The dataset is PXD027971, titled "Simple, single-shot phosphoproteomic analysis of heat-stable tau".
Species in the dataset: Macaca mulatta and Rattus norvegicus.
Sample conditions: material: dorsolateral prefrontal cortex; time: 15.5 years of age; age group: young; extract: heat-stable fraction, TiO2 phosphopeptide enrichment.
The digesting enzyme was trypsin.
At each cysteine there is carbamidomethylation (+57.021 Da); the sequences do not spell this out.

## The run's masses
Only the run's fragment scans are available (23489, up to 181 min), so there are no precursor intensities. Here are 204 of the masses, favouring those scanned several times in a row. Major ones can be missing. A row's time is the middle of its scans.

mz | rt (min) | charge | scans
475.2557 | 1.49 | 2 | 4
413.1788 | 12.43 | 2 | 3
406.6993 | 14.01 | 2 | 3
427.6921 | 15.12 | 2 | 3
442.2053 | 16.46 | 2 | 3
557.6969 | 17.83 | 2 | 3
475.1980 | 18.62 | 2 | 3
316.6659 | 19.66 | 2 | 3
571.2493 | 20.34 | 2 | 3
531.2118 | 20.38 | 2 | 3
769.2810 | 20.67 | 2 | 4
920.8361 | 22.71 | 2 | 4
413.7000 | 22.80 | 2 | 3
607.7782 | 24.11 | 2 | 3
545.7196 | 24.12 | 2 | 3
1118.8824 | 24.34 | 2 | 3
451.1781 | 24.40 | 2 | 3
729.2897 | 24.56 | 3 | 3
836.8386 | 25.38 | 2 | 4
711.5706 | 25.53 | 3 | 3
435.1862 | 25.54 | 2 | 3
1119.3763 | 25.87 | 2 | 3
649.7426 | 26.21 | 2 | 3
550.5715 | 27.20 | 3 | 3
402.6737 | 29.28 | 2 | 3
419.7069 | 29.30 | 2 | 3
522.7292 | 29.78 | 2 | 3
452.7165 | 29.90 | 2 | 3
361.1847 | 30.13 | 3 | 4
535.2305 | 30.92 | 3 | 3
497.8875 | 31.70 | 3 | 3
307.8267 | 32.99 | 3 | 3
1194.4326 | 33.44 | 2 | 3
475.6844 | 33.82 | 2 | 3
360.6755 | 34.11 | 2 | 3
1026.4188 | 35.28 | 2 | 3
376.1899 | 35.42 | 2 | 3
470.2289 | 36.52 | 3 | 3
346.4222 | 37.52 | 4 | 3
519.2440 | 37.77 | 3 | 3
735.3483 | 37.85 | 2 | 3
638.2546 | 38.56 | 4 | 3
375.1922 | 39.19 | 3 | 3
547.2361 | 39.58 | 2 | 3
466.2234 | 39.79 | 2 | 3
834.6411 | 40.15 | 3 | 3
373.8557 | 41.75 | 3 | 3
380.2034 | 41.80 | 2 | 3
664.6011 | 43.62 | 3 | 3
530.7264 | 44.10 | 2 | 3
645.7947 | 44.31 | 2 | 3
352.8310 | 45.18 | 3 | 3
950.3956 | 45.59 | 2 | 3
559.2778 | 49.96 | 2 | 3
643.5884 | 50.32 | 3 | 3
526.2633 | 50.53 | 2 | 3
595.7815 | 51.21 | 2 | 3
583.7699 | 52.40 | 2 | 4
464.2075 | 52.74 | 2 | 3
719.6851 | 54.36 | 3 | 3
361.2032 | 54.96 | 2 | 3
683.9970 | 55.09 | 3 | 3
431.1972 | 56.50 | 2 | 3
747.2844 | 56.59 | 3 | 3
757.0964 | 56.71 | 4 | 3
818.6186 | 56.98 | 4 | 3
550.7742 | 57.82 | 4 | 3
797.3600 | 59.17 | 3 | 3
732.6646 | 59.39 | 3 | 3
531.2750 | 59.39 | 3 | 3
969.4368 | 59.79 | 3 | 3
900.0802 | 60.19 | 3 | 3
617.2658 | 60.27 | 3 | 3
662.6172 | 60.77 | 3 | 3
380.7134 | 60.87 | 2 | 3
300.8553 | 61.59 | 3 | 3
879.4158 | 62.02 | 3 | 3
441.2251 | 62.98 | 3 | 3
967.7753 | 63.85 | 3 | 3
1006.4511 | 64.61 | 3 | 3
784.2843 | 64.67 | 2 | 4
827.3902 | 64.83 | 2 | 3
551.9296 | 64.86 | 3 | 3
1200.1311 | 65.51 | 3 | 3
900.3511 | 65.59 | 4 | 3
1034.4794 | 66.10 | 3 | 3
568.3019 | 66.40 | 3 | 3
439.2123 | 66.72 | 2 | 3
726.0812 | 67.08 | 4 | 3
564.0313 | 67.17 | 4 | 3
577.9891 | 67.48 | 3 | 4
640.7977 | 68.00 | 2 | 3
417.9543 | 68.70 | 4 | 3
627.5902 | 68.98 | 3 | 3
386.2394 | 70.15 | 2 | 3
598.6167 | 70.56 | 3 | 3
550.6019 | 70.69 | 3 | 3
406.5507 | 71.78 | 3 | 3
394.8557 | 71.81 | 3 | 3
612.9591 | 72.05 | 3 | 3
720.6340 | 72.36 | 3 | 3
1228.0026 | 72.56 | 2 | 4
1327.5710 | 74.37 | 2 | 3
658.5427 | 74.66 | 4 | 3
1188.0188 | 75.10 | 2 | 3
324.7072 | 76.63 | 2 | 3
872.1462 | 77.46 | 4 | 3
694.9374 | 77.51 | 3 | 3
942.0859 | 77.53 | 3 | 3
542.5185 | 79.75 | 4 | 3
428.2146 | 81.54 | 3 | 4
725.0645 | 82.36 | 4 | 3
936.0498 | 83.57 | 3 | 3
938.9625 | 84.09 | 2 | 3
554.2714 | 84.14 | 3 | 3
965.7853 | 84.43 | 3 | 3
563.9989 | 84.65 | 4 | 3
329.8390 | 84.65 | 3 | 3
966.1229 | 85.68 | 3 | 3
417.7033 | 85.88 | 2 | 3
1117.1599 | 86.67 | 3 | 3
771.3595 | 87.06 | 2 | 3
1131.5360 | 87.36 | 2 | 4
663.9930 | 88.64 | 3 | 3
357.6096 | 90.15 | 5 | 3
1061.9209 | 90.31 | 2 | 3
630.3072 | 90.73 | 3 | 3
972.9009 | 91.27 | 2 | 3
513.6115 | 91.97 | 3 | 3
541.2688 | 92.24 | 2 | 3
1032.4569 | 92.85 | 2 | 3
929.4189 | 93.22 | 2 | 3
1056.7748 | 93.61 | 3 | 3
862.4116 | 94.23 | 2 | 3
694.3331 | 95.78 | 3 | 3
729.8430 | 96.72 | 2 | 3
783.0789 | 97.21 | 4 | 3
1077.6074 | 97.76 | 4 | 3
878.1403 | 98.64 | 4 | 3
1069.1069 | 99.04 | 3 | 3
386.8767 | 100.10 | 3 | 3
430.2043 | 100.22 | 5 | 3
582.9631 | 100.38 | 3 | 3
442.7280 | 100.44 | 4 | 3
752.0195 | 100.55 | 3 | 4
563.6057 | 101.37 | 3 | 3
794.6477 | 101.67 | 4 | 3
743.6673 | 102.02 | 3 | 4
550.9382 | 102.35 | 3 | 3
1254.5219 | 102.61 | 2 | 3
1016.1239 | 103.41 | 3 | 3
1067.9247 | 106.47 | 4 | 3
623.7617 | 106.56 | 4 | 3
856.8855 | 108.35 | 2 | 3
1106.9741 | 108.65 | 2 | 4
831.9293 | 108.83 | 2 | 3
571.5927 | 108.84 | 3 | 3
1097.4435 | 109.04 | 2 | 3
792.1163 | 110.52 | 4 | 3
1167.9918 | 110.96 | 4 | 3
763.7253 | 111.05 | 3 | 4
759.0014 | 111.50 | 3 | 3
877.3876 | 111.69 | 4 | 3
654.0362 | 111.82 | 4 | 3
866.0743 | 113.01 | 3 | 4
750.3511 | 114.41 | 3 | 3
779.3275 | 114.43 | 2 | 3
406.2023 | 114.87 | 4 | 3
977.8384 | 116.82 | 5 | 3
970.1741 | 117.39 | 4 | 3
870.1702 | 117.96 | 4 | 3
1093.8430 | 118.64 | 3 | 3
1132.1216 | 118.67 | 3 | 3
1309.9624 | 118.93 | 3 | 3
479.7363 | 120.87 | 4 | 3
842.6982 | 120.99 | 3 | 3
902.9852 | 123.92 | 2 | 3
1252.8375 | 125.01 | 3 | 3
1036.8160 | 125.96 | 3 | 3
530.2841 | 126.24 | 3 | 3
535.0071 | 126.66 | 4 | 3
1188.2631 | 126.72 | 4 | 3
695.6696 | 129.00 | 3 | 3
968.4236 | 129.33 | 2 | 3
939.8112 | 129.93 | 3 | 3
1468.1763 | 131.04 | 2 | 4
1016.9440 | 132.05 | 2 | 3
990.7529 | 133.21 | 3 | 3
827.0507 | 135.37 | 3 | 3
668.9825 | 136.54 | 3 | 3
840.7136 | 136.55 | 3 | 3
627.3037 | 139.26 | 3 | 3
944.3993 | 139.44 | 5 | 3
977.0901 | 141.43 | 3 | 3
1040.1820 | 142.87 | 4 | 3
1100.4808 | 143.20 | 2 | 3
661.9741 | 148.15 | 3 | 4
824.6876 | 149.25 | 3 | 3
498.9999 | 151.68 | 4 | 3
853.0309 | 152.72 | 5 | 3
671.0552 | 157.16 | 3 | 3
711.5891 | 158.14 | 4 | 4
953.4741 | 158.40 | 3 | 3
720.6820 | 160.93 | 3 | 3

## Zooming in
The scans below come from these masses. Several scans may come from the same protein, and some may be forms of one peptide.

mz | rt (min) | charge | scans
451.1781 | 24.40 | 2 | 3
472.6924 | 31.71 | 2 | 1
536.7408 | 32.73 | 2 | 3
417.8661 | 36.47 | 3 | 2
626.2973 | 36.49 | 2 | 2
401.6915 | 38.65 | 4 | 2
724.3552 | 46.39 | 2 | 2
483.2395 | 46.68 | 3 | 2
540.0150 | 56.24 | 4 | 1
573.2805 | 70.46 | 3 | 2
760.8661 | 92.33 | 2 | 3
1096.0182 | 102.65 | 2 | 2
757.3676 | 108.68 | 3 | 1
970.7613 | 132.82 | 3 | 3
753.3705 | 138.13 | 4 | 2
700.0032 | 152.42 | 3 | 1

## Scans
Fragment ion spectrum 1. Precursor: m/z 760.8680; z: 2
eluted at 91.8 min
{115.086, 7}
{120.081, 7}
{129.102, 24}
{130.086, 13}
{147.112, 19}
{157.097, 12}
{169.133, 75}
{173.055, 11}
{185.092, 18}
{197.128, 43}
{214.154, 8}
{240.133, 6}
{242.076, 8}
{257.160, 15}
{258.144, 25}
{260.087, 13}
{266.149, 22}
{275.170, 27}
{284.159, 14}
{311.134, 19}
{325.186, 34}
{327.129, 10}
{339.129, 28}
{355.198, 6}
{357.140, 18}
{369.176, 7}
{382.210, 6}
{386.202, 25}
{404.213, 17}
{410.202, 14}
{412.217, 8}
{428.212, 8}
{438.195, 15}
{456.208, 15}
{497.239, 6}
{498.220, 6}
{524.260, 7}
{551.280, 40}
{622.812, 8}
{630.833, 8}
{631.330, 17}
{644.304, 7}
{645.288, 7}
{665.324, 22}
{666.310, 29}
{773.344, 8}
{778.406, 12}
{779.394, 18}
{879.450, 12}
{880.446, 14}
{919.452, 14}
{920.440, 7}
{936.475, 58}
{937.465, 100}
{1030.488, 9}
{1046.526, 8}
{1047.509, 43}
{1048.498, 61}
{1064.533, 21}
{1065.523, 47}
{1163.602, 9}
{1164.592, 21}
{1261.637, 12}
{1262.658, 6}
Peptide matches:
1. GDSPVQGTIN[+0.9840]FEQK (90%)
2. GDSPVQGTINFEQK picked at isotope +1 (5%)
Source protein: Superoxide dismutase [Cu-Zn] (SOD1, Q8HXQ0)
Marked peaks (best match): 147.112 y1, 275.170 y2, 404.213 y3, 551.280 y4, 666.310 y5, 779.394 y6, 880.446 y7, 937.465 y8, 1065.523 y9, 1164.592 y10, 1261.637 y11, 631.330 y11²⁺, 173.055 b2, 260.087 b3, 357.140 b4, 456.208 b5, 129.102 y1-H2O, 130.086 y1-NH3, 257.160 y2-H2O, 258.144 y2-NH3, 386.202 y3-H2O, 919.452 y8-H2O, 920.440 y8-NH3, 1047.509 y9-H2O, 1048.498 y9-NH3, 524.260 y9-H2O²⁺, 622.812 y11-NH3²⁺, 242.076 b3-H2O, 339.129 b4-H2O, 438.195 b5-H2O, 428.212 a5, 157.097 internal SP-CO, 169.133 internal PV-CO, 185.092 internal SP, 197.128 internal PV, 266.149 internal SPV-H2O, 284.159 internal SPV, 325.186 internal PVQ, 382.210 internal PVQG, 412.217 internal SPVQ, 120.081 imm. F

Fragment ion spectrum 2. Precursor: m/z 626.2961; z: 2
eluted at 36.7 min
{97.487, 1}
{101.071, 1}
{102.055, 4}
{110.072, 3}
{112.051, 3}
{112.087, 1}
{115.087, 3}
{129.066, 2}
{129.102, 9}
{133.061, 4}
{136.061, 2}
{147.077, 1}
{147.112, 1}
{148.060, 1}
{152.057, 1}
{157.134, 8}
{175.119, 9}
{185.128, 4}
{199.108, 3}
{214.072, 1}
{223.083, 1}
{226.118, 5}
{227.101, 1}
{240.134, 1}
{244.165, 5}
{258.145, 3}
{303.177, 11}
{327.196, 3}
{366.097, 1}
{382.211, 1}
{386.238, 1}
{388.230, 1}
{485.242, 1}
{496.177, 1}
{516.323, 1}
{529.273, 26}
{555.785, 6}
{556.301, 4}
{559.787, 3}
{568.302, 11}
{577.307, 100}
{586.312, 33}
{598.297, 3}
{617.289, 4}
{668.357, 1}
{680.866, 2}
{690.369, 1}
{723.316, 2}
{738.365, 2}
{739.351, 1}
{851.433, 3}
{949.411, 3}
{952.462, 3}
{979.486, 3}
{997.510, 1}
Peptide matches:
1. ALGSARS[+79.9663]PEGAR (75%)
2. ALGS[+79.9663]ARSPEGAR (15%)
Source protein: G protein regulated inducer of neurite outgrowth 1 (GPRIN1, F6Z5B6)
Marked peaks (best match): 175.119 y1, 303.177 y3, 529.273 y5, 185.128 b2, 723.316 b7, 949.411 b9, 598.297 y6-H3PO4, 485.242 y10-H3PO4²⁺, 382.211 b5-H2O, 851.433 b9-H3PO4, 979.486 b11-H3PO4, 157.134 a2, 577.307 prec-H3PO4²⁺, 617.289 prec-H2O²⁺, 101.071 internal GA-CO, 129.066 internal GA, 199.108 internal PE-CO, 227.101 internal PE, 240.134 internal LGS-H2O, 258.145 internal LGS, 102.055 imm. E, 112.087 imm. R-NH3

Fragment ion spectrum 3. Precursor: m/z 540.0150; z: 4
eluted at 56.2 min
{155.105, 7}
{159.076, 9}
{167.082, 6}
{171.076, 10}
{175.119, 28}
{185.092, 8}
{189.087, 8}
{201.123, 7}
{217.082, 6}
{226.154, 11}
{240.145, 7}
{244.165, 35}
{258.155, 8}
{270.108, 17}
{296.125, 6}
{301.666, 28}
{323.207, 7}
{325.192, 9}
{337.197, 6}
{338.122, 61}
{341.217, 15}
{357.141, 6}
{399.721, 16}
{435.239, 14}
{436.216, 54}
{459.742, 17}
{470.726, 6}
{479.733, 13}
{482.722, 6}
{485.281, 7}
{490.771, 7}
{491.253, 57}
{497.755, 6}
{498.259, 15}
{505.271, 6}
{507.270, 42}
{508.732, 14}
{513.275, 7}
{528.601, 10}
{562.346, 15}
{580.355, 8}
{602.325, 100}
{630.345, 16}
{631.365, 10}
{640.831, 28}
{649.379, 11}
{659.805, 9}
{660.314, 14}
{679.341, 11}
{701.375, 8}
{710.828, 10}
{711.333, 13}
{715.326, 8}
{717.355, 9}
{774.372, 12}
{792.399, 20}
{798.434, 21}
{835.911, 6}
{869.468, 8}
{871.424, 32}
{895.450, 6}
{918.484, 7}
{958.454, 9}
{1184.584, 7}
Peptide matches:
1. APQASSILASSDASAGDVPEQR (35%)
2. another sequence or form (65%)
Source protein: Speedy/RINGO cell cycle regulator family, member E4C (Spdye4c, Q5RJT3, Rattus norvegicus), if the peptide is right
Marked peaks: 175.119 y1, 871.424 y8, 436.216 y8²⁺, 958.454 y9, 479.733 y9²⁺, 659.805 y13²⁺, 470.726 y9-H2O²⁺

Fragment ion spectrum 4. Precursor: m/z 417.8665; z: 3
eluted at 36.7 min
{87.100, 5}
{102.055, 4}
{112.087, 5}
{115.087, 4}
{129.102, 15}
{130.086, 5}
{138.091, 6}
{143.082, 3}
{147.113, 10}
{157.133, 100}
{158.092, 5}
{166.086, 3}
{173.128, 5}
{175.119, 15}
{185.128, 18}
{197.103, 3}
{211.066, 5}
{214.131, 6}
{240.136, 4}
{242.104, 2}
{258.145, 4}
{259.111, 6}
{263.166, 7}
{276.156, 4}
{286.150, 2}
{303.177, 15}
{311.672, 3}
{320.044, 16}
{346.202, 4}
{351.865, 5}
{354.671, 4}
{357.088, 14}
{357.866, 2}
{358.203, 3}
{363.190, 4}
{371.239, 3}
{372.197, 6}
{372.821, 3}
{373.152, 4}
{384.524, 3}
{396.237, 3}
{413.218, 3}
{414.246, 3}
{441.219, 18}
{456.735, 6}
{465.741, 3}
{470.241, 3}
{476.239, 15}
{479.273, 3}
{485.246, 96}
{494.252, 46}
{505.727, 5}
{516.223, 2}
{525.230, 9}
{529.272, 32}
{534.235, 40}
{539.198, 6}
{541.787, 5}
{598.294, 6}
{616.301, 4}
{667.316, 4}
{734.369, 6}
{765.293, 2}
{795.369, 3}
Peptide matches:
1. ALGSARS[+79.9663]PEGAR (90%)
2. ALGS[+79.9663]ARSPEGAR (5%)
Source protein: G protein regulated inducer of neurite outgrowth 1 (GPRIN1, F6Z5B6)
Marked peaks (best match): 175.119 y1, 303.177 y3, 529.272 y5, 505.727 y9²⁺, 534.235 y10²⁺, 185.128 b2, 158.092 y1-NH3, 286.150 y3-NH3, 598.294 y6-H3PO4, 413.218 y8-H3PO4²⁺, 456.735 y9-H3PO4²⁺, 485.246 y10-H3PO4²⁺, 525.230 y10-H2O²⁺, 541.787 y11-H3PO4²⁺, 157.133 a2, 240.136 internal LGS-H2O, 258.145 internal LGS, 372.197 internal GSAR, 102.055 imm. E, 112.087 imm. R-NH3

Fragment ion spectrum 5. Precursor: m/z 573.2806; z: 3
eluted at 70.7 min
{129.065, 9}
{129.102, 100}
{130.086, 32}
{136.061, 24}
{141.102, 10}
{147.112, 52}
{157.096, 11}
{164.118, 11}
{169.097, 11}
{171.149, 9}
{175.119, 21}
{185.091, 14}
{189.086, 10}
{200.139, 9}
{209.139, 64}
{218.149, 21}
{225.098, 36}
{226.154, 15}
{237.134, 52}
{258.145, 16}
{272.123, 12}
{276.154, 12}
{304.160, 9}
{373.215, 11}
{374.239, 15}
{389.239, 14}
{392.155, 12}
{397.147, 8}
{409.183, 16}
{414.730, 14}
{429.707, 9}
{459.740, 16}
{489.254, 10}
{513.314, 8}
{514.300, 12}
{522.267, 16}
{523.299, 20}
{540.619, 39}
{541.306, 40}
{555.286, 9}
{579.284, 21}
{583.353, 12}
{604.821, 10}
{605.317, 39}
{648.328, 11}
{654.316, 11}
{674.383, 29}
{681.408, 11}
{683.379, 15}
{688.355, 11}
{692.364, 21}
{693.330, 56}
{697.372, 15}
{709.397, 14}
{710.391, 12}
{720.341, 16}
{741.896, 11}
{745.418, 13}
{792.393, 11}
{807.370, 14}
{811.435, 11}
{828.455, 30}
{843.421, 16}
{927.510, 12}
Peptide matches:
1. HVGDLGNVT[+79.9663]AGKDGVAK (99%)
Source protein: Superoxide dismutase [Cu-Zn] (SOD1, Q8HXQ0)
Marked peaks: 147.112 y1, 218.149 y2, 374.239 y4, 674.383 y7, 745.418 y8, 373.215 y8²⁺, 237.134 b2, 409.183 b4, 522.267 b5, 579.284 b6, 693.330 b7, 792.393 b8, 129.102 y1-H2O, 130.086 y1-NH3, 200.139 y2-H2O, 828.455 y9-H3PO4, 414.730 y9-H3PO4²⁺, 692.364 y15-H3PO4²⁺, 741.896 y16-H3PO4²⁺, 209.139 a2, 540.619 prec-H3PO4³⁺, 129.065 internal AG, 157.096 internal VG, 272.123 internal VGD

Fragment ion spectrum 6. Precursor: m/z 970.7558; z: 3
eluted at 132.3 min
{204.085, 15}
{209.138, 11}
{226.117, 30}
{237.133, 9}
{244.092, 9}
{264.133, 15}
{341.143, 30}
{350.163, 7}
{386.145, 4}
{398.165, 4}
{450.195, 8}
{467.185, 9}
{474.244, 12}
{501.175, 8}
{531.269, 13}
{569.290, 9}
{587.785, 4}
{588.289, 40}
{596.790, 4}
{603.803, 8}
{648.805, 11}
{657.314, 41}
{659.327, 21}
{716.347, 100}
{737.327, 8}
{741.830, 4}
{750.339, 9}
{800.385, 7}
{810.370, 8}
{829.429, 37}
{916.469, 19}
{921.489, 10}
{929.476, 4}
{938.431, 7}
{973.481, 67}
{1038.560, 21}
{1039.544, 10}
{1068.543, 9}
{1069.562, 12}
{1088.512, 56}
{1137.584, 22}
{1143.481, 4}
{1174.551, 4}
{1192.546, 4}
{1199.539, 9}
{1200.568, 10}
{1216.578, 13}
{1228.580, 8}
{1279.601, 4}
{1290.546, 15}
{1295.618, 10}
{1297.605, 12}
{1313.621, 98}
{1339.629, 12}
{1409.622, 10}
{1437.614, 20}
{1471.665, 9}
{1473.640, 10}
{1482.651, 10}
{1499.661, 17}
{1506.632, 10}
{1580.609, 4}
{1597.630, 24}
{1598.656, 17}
Peptide matches:
1. DSS[+79.9663]PPGPRPTAFFCPQDGSLGAGGPAMR (60%)
2. DS[+79.9663]SPPGPRPTAFFCPQDGSLGAGGPAMR (25%)
3. another sequence or form (15%)
Source protein: G protein regulated inducer of neurite outgrowth 1 (GPRIN1, F6Z5B6)
Marked peaks (best match): 474.244 y4, 531.269 y5, 588.289 y6, 659.327 y7, 716.347 y8, 829.429 y9, 916.469 y10, 973.481 y11, 1088.512 y12, 1216.578 y13, 1313.621 y14, 657.314 y14²⁺, 1473.640 y15, 737.327 y15²⁺, 1143.481 b11, 1290.546 b12, 1437.614 b13, 1597.630 b14, 350.163 y8-NH3²⁺, 1199.539 y13-NH3, 1295.618 y14-H2O, 648.805 y14-NH3²⁺, 596.790 b12-H3PO4²⁺, 1339.629 b13-H3PO4, 1499.661 b14-H3PO4, 1580.609 b14-NH3, 750.339 b14-H3PO4²⁺, 1409.622 a13, 226.117 internal PQ, 244.092 internal QD, 341.143 internal PQD, 386.145 internal CPQ, 398.165 internal PQDG, 501.175 internal CPQD

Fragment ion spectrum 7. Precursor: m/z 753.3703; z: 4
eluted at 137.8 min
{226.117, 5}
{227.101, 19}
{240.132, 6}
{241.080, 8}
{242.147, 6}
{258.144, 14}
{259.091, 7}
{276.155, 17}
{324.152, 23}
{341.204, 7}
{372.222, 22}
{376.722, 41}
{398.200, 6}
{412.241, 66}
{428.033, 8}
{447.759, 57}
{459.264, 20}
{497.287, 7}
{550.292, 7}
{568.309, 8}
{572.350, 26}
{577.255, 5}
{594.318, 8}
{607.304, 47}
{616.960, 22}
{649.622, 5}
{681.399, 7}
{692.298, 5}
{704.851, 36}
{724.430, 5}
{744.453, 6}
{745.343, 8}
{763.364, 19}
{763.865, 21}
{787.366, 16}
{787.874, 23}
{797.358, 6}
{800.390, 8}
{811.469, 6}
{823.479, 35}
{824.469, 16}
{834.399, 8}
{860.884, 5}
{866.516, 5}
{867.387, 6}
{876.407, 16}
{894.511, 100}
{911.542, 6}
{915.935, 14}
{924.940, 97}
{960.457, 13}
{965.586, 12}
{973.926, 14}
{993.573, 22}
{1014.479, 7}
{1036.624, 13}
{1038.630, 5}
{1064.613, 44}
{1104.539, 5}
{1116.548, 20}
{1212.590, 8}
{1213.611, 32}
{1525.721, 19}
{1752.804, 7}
Peptide matches:
1. VRPGSALAAAVAPPEPSEPVRDVS[+79.9663]WDEK (85%)
2. VRPGSALAAAVAPPEPS[+79.9663]EPVRDVSWDEK (5%)
Source protein: G protein regulated inducer of neurite outgrowth 1 (GPRIN1, F6Z5B6)
Marked peaks (best match): 276.155 y2, 577.255 y4, 973.926 y16²⁺, 649.622 y16³⁺, 497.287 b5, 681.399 b7, 341.204 b7²⁺, 376.722 b8²⁺, 823.479 b9, 412.241 b9²⁺, 894.511 b10, 447.759 b10²⁺, 993.573 b11, 1064.613 b12, 258.144 y2-H2O, 745.343 y6-H3PO4, 1212.590 y10-H3PO4, 1525.721 y13-H3PO4, 763.364 y13-H3PO4²⁺, 876.407 y15-H3PO4²⁺, 924.940 y16-H3PO4²⁺, 960.457 y17-H3PO4²⁺, 1116.548 y21-H3PO4²⁺, 866.516 a10, 965.586 a11, 1036.624 a12, 227.101 internal PE, 242.147 internal AAV, 324.152 internal PPE, 763.865 y13-H3PO4²⁺+i

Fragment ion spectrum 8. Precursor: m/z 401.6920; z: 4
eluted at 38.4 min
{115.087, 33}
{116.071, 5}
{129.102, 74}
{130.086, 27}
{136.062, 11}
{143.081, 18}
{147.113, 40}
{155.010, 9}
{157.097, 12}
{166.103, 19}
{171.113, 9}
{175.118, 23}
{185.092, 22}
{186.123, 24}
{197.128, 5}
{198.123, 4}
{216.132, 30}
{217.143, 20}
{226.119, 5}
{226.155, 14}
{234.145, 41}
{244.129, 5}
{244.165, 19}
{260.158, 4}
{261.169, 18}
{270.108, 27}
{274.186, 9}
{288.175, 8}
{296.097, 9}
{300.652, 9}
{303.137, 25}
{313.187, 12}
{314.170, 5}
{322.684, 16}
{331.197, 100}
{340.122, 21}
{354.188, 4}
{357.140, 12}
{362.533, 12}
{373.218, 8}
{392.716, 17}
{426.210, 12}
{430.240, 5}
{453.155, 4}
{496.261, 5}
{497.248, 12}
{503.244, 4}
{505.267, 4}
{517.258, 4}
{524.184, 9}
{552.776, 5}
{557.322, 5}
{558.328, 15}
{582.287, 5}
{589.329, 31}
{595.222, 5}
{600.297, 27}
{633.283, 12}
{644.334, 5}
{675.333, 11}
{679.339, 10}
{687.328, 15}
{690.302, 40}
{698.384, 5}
Peptide matches:
1. KPS[+79.9663]LSEKKT[+79.9663]NPSK (35%)
2. KPS[+79.9663]LS[+79.9663]EKKTNPSK (30%)
3. KPSLS[+79.9663]EKKT[+79.9663]NPSK (25%)
Source protein: Protein Jaw1 (EGK_03468, G7N6K1)
Marked peaks (best match): 147.113 y1, 234.145 y2, 331.197 y3, 166.103 y3²⁺, 226.155 b2, 129.102 y1-H2O, 130.086 y1-NH3, 216.132 y2-H2O, 313.187 y3-H2O, 314.170 y3-NH3, 157.097 y3-H2O²⁺, 557.322 y10-H3PO4²⁺

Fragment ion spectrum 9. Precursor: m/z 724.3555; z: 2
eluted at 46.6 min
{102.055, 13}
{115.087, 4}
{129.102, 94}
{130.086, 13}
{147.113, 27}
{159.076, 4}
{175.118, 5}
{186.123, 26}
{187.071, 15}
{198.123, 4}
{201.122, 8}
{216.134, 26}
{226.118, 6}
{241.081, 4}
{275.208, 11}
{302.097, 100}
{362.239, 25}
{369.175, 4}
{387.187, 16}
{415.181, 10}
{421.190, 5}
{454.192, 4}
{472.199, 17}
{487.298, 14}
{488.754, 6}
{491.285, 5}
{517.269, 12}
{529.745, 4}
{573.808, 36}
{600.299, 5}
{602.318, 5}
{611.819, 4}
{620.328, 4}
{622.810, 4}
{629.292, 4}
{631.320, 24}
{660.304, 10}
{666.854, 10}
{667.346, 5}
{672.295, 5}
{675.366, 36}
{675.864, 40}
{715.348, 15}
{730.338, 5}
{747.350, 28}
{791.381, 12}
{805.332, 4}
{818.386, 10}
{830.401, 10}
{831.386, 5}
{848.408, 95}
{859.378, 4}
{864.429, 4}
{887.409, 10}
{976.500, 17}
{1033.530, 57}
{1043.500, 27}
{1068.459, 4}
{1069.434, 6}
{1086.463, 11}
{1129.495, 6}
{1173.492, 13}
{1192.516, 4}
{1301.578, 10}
Peptide matches:
1. ADDLGKGGNEESKK (99%)
Source protein: Superoxide dismutase [Cu-Zn] (SOD1, Q8HXQ0)
Marked peaks: 147.113 y1, 275.208 y2, 362.239 y3, 491.285 y4, 620.328 y5, 791.381 y7, 848.408 y8, 976.500 y9, 488.754 y9²⁺, 1033.530 y10, 517.269 y10²⁺, 573.808 y11²⁺, 631.320 y12²⁺, 187.071 b2, 302.097 b3, 415.181 b4, 472.199 b5, 600.299 b6, 1086.463 b11, 1173.492 b12, 1301.578 b13, 129.102 y1-H2O, 130.086 y1-NH3, 602.318 y5-H2O, 387.187 y7-H2O²⁺, 830.401 y8-H2O, 831.386 y8-NH3, 622.810 y12-NH3²⁺, 454.192 b5-H2O, 1068.459 b11-H2O, 1069.434 b11-NH3, 159.076 a2, 715.348 prec-H2O²⁺, 198.123 internal SK-H2O, 216.134 internal SK, 102.055 imm. E
Likely co-fragmented peptide: KGEGDAATEQAAPQAPASSEEK, charge 3, m/z 724.67; its peaks: 186.123 b2, 730.338 b8, 747.350 y7, 818.386 y8, 859.378 b9, 1043.500 y10

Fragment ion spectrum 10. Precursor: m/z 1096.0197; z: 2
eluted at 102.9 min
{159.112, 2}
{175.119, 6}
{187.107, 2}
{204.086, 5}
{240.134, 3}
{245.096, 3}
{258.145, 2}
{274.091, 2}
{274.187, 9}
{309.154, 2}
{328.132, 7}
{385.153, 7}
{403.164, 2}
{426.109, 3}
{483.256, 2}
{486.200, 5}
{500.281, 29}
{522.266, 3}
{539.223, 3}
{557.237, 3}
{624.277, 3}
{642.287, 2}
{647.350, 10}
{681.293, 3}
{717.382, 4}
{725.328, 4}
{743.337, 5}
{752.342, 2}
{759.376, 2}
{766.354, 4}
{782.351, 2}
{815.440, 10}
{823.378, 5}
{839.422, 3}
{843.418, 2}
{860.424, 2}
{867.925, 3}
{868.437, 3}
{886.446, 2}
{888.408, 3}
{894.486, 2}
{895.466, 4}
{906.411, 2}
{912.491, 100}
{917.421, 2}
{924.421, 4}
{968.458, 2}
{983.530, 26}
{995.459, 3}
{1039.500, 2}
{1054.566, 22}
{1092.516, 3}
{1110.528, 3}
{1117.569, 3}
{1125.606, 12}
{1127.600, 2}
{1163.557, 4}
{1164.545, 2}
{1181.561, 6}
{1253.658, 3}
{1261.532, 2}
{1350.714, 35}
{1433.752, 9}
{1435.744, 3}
Peptide matches:
1. SVATGPM[+15.9949]T[+79.9663]PQAAAPPAFPEVR (99%)
Source protein: G protein regulated inducer of neurite outgrowth 1 (GPRIN1, F6Z5B6)
Marked peaks: 175.119 y1, 274.187 y2, 500.281 y4, 647.350 y5, 815.440 y7, 912.491 y8, 983.530 y9, 1054.566 y10, 1125.606 y11, 1253.658 y12, 1350.714 y13, 888.408 y16²⁺, 187.107 b2, 258.145 b3, 483.256 y4-NH3, 894.486 y8-H2O, 895.466 y8-NH3, 1433.752 y14-H3PO4, 717.382 y14-H3PO4²⁺, 839.422 y16-H3PO4²⁺, 867.925 y17-H3PO4²⁺, 240.134 b3-H2O, 642.287 b7-H2O, 743.337 b8-H3PO4, 1110.528 b12-H3PO4, 1181.561 b13-H3PO4, 1261.532 b13-H2O, 159.112 a2, 245.096 internal PM[+15.9949], 403.164 internal TGPM[+15.9949], 426.109 internal PM[+15.9949]T[+79.9663]

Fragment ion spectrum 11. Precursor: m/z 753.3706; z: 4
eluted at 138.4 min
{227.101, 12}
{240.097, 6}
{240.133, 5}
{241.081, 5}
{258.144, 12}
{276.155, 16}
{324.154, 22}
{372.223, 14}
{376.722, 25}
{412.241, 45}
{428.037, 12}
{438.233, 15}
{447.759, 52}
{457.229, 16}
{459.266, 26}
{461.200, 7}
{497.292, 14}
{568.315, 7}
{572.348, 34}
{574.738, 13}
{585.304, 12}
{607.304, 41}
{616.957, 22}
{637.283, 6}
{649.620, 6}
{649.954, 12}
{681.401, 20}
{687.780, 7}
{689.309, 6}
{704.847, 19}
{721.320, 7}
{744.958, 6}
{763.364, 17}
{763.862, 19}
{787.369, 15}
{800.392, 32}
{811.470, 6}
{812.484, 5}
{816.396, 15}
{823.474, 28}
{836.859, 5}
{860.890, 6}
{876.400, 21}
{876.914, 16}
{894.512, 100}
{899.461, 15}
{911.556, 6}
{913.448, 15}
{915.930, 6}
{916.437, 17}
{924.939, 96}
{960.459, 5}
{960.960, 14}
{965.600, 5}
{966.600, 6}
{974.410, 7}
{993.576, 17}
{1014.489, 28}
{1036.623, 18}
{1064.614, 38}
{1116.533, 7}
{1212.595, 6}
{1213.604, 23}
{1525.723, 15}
The same precursor as scan 7. The peaks in common include scan 7's b9, b9²⁺, b10, b10²⁺, b11, b12, y2 and y16³⁺.
Peptide matches:
1. VRPGSALAAAVAPPEPSEPVRDVS[+79.9663]WDEK (85%)
2. VRPGSALAAAVAPPEPS[+79.9663]EPVRDVSWDEK (5%)
Source protein: G protein regulated inducer of neurite outgrowth 1 (GPRIN1, F6Z5B6)
Marked peaks (best match): 276.155 y2, 649.620 y16³⁺, 568.315 b6, 681.401 b7, 376.722 b8²⁺, 823.474 b9, 412.241 b9²⁺, 894.512 b10, 447.759 b10²⁺, 993.576 b11, 1064.614 b12, 258.144 y2-H2O, 1212.595 y10-H3PO4, 1525.723 y13-H3PO4, 763.364 y13-H3PO4²⁺, 924.939 y16-H3PO4²⁺, 960.459 y17-H3PO4²⁺, 1036.623 a12, 227.101 internal PE, 324.154 internal PPE, 637.283 internal PPEPSE, 649.954 y16³⁺+i, 763.862 y13-H3PO4²⁺+i

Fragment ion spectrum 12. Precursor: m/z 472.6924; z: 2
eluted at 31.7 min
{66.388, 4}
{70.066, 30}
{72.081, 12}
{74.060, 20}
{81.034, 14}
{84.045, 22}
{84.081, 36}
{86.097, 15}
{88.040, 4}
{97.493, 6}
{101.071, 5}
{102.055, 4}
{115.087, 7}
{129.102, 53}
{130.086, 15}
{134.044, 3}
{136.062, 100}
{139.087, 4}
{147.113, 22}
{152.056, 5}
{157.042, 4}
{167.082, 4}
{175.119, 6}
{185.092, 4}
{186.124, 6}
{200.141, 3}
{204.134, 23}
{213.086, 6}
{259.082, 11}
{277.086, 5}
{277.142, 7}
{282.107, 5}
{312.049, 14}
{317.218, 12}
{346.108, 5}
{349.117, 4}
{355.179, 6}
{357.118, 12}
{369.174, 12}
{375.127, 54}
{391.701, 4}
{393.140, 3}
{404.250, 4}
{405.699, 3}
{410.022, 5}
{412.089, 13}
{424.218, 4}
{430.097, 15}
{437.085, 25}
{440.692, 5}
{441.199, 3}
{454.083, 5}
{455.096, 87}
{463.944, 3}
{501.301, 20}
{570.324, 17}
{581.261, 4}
Peptide matches:
1. M[+15.9949]ES[+79.9663]PSLGK (99%)
Source protein: G protein regulated inducer of neurite outgrowth 1 (GPRIN1, F6Z5B6)
Marked peaks: 147.113 y1, 204.134 y2, 317.218 y3, 404.250 y4, 501.301 y5, 277.086 b2, 129.102 y1-H2O, 130.086 y1-NH3, 186.124 y2-H2O, 570.324 y6-H3PO4, 213.086 b2-CH4SO, 346.108 b3-H3PO4, 440.692 prec-CH4SO²⁺, 70.066 imm. P, 84.045 imm. E-H2O, 84.081 imm. K-NH3, 86.097 imm. L/I, 102.055 imm. E

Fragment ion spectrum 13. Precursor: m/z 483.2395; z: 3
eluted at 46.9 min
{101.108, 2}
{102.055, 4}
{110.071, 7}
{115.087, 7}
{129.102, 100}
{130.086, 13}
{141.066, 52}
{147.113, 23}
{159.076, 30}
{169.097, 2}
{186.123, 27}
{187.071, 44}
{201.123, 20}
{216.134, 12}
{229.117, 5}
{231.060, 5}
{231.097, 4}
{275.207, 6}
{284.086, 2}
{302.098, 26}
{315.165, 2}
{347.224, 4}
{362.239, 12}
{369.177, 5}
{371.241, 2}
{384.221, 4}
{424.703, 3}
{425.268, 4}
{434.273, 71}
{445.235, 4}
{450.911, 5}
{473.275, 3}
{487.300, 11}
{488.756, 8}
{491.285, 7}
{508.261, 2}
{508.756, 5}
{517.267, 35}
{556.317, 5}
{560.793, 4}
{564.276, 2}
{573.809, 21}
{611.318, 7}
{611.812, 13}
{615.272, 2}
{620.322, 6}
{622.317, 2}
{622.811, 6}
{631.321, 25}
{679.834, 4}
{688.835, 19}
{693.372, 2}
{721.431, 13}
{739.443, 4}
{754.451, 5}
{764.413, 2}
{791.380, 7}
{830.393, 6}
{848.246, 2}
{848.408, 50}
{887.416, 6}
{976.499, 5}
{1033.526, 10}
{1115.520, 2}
The same neutral mass as scan 9, in a different charge state and at about the same time. Recurring here: scan 9's y7, y8, y9, y9²⁺, y10, y10²⁺, y11²⁺ and y12²⁺.
Peptide matches:
1. ADDLGKGGNEESKK (99%)
Source protein: Superoxide dismutase [Cu-Zn] (SOD1, Q8HXQ0)
Marked peaks: 147.113 y1, 275.207 y2, 362.239 y3, 491.285 y4, 620.322 y5, 791.380 y7, 848.408 y8, 976.499 y9, 488.756 y9²⁺, 1033.526 y10, 517.267 y10²⁺, 573.809 y11²⁺, 631.321 y12²⁺, 688.835 y13²⁺, 187.071 b2, 302.098 b3, 129.102 y1-H2O, 130.086 y1-NH3, 473.275 y4-H2O, 830.393 y8-H2O, 508.261 y10-H2O²⁺, 508.756 y10-NH3²⁺, 622.317 y12-H2O²⁺, 622.811 y12-NH3²⁺, 679.834 y13-H2O²⁺, 284.086 b3-H2O, 159.076 a2, 186.123 internal GK, 201.123 internal DL-CO, 216.134 internal SK, 229.117 internal DL, 231.060 internal DD, 101.108 imm. K, 102.055 imm. E

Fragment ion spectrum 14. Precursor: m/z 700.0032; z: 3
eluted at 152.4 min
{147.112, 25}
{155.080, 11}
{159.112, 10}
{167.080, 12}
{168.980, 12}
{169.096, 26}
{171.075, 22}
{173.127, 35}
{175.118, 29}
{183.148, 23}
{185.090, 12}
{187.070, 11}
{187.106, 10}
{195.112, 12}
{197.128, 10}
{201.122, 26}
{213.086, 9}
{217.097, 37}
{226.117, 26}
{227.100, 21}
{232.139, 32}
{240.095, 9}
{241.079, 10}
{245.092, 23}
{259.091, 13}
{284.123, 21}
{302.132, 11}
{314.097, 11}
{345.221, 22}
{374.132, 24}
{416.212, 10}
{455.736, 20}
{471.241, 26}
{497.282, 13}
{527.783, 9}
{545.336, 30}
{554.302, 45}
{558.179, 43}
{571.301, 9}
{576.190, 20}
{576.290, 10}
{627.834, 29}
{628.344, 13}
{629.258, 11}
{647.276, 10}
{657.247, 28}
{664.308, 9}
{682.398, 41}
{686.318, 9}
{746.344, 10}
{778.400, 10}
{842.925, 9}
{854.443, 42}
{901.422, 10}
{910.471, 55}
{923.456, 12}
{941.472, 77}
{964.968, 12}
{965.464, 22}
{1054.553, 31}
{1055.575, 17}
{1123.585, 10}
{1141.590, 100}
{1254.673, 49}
Peptide matches:
1. VS[+79.9663]FEDSVISLSGDHSIIGR (98%)
Source protein: Superoxide dismutase [Cu-Zn] (SOD1, Q8HXQ0)
Marked peaks: 175.118 y1, 232.139 y2, 345.221 y3, 545.336 y5, 682.398 y6, 854.443 y8, 941.472 y9, 471.241 y9²⁺, 1054.553 y10, 527.783 y10²⁺, 1141.590 y11, 571.301 y11²⁺, 1254.673 y12, 627.834 y12²⁺, 778.400 y15²⁺, 842.925 y16²⁺, 923.456 y9-H2O, 1123.585 y11-H2O, 169.096 b2-H3PO4, 159.112 internal SV-CO, 173.127 internal IS-CO, 187.106 internal SV, 201.122 internal IS, 284.123 internal DSV-H2O, 302.132 internal DSV

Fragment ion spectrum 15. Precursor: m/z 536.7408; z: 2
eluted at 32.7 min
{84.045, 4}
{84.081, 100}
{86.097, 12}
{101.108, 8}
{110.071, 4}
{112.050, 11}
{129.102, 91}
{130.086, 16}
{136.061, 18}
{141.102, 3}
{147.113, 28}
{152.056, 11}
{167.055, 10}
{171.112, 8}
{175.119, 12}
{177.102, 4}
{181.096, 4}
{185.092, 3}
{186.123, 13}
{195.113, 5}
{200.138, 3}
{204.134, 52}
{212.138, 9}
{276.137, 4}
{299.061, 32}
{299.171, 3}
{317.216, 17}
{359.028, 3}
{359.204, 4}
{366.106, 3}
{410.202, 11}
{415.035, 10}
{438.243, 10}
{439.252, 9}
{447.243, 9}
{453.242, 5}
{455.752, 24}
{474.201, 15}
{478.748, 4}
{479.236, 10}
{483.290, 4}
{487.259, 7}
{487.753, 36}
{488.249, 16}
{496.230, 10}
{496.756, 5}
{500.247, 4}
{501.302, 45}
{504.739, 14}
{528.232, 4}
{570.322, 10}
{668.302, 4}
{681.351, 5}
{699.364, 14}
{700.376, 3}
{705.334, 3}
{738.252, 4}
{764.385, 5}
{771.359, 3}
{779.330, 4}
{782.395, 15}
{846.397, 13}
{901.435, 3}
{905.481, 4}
Against scan 12, the neutral mass is about 128.10 Da heavier. Shared peaks include scan 12's y1, y2, y3 and y5.
Peptide matches:
1. KM[+15.9949]ES[+79.9663]PSLGK (99%)
Source protein: G protein regulated inducer of neurite outgrowth 1 (GPRIN1, F6Z5B6)
Marked peaks: 147.113 y1, 204.134 y2, 317.216 y3, 501.302 y5, 668.302 y6, 276.137 b2, 129.102 y1-H2O, 130.086 y1-NH3, 186.123 y2-H2O, 483.290 y5-H2O, 570.322 y6-H3PO4, 699.364 y7-H3PO4, 779.330 y7-H2O, 846.397 y8-H3PO4, 212.138 b2-CH4SO, 474.201 b4-H3PO4, 738.252 b6-H2O, 101.108 a1, 487.753 prec-H3PO4²⁺, 504.739 prec-CH4SO²⁺, 528.232 prec-NH3²⁺, 84.045 imm. E-H2O, 84.081 imm. K-NH3, 86.097 imm. L/I

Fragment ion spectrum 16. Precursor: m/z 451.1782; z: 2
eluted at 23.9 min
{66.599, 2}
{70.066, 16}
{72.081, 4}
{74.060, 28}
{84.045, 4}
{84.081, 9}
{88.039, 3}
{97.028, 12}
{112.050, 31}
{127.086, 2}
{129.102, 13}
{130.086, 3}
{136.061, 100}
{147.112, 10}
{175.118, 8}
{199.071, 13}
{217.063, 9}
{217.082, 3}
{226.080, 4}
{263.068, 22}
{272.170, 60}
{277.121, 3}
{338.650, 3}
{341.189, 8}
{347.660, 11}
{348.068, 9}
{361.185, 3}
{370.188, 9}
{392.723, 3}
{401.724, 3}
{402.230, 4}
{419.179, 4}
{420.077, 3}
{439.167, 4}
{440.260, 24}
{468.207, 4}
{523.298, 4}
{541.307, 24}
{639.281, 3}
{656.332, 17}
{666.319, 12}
Peptide matches:
1. M[+15.9949]DTVS[+79.9663]PR (99%)
Source protein: G protein regulated inducer of neurite outgrowth 1 (GPRIN1, F6Z5B6)
Marked peaks: 175.118 y1, 272.170 y2, 439.167 y3, 639.281 y5, 263.068 b2, 341.189 y3-H3PO4, 440.260 y4-H3PO4, 541.307 y5-H3PO4, 656.332 y6-H3PO4, 199.071 b2-CH4SO, 419.179 prec-CH4SO²⁺, 70.066 imm. P, 72.081 imm. V, 74.060 imm. T, 88.039 imm. D

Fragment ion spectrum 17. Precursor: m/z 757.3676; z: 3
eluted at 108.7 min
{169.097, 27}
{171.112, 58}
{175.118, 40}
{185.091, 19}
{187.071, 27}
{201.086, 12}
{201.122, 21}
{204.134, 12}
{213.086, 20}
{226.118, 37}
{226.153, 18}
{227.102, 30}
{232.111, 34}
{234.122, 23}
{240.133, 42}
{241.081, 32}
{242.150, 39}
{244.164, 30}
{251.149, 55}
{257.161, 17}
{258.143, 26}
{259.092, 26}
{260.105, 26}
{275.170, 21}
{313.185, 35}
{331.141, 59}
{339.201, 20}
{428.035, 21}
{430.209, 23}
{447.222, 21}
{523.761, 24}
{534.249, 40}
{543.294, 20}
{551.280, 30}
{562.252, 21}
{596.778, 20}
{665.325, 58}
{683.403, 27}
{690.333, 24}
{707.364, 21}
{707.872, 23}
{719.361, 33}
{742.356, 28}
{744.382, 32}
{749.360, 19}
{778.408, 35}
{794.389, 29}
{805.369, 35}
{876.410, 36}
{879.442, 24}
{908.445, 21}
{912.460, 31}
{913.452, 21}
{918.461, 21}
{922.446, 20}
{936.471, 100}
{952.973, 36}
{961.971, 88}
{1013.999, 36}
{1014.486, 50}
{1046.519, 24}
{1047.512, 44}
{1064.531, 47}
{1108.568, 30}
Peptide matches:
1. AVCVLKGDS[+79.9663]PVQGTINFEQK (99%)
Source protein: Superoxide dismutase [Cu-Zn] (SOD1, Q8HXQ0)
Marked peaks: 275.170 y2, 551.280 y4, 665.325 y5, 778.408 y6, 879.442 y7, 936.471 y8, 1064.531 y9, 171.112 b2, 331.141 b3, 430.209 b4, 543.294 b5, 257.161 y2-H2O, 258.143 y2-NH3, 534.249 y4-NH3, 918.461 y8-H2O, 1046.519 y9-H2O, 1047.512 y9-NH3, 523.761 y9-H2O²⁺, 961.971 y17-NH3²⁺, 912.460 b9-H3PO4, 1108.568 b11-H3PO4, 794.389 b15-H2O²⁺, 232.111 internal VC-CO, 260.105 internal VC

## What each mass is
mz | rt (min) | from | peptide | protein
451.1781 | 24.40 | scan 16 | M[+15.9949]DTVS[+79.9663]PR | GPRIN1
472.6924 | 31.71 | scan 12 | M[+15.9949]ES[+79.9663]PSLGK | GPRIN1
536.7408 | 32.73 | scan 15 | KM[+15.9949]ES[+79.9663]PSLGK | GPRIN1
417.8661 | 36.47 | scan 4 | ALGSARS[+79.9663]PEGAR (site uncertain) | GPRIN1
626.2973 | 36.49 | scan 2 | ALGSARS[+79.9663]PEGAR (site uncertain) | GPRIN1
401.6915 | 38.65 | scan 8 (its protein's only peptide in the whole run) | KPS[+79.9663]LSEKKT[+79.9663]NPSK (site uncertain) | Protein Jaw1 (G7N6K1) (rests on one peptide)
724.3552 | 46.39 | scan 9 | ADDLGKGGNEESKK | SOD1
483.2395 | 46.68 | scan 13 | ADDLGKGGNEESKK | SOD1
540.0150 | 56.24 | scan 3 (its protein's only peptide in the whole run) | APQASSILASSDASAGDVPEQR (only a guess) | Spdye4c, if the peptide is right (rests on one peptide)
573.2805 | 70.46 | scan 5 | HVGDLGNVT[+79.9663]AGKDGVAK | SOD1
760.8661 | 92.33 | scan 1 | GDSPVQGTIN[+0.9840]FEQK | SOD1
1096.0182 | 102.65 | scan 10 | SVATGPM[+15.9949]T[+79.9663]PQAAAPPAFPEVR | GPRIN1
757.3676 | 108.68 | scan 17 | AVCVLKGDS[+79.9663]PVQGTINFEQK | SOD1
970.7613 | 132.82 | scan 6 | DSS[+79.9663]PPGPRPTAFFCPQDGSLGAGGPAMR (site uncertain) | GPRIN1
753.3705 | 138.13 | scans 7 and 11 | VRPGSALAAAVAPPEPSEPVRDVS[+79.9663]WDEK (site uncertain) | GPRIN1
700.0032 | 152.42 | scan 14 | VS[+79.9663]FEDSVISLSGDHSIIGR | SOD1

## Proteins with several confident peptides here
- Scans 1, 5, 9, 13, 14 and 17: 5 peptides of Superoxide dismutase [Cu-Zn] (SOD1, Q8HXQ0). These scans cover residues 5-24, 81-116 and 124-137 of its 154 residues.
- Scans 2, 4, 6, 7, 10, 11, 12, 15 and 16: 7 peptides of G protein regulated inducer of neurite outgrowth 1 (GPRIN1, F6Z5B6). These scans cover residues 16-43, 174-180, 651-659, 681-692 and 824-872 of its 962 residues.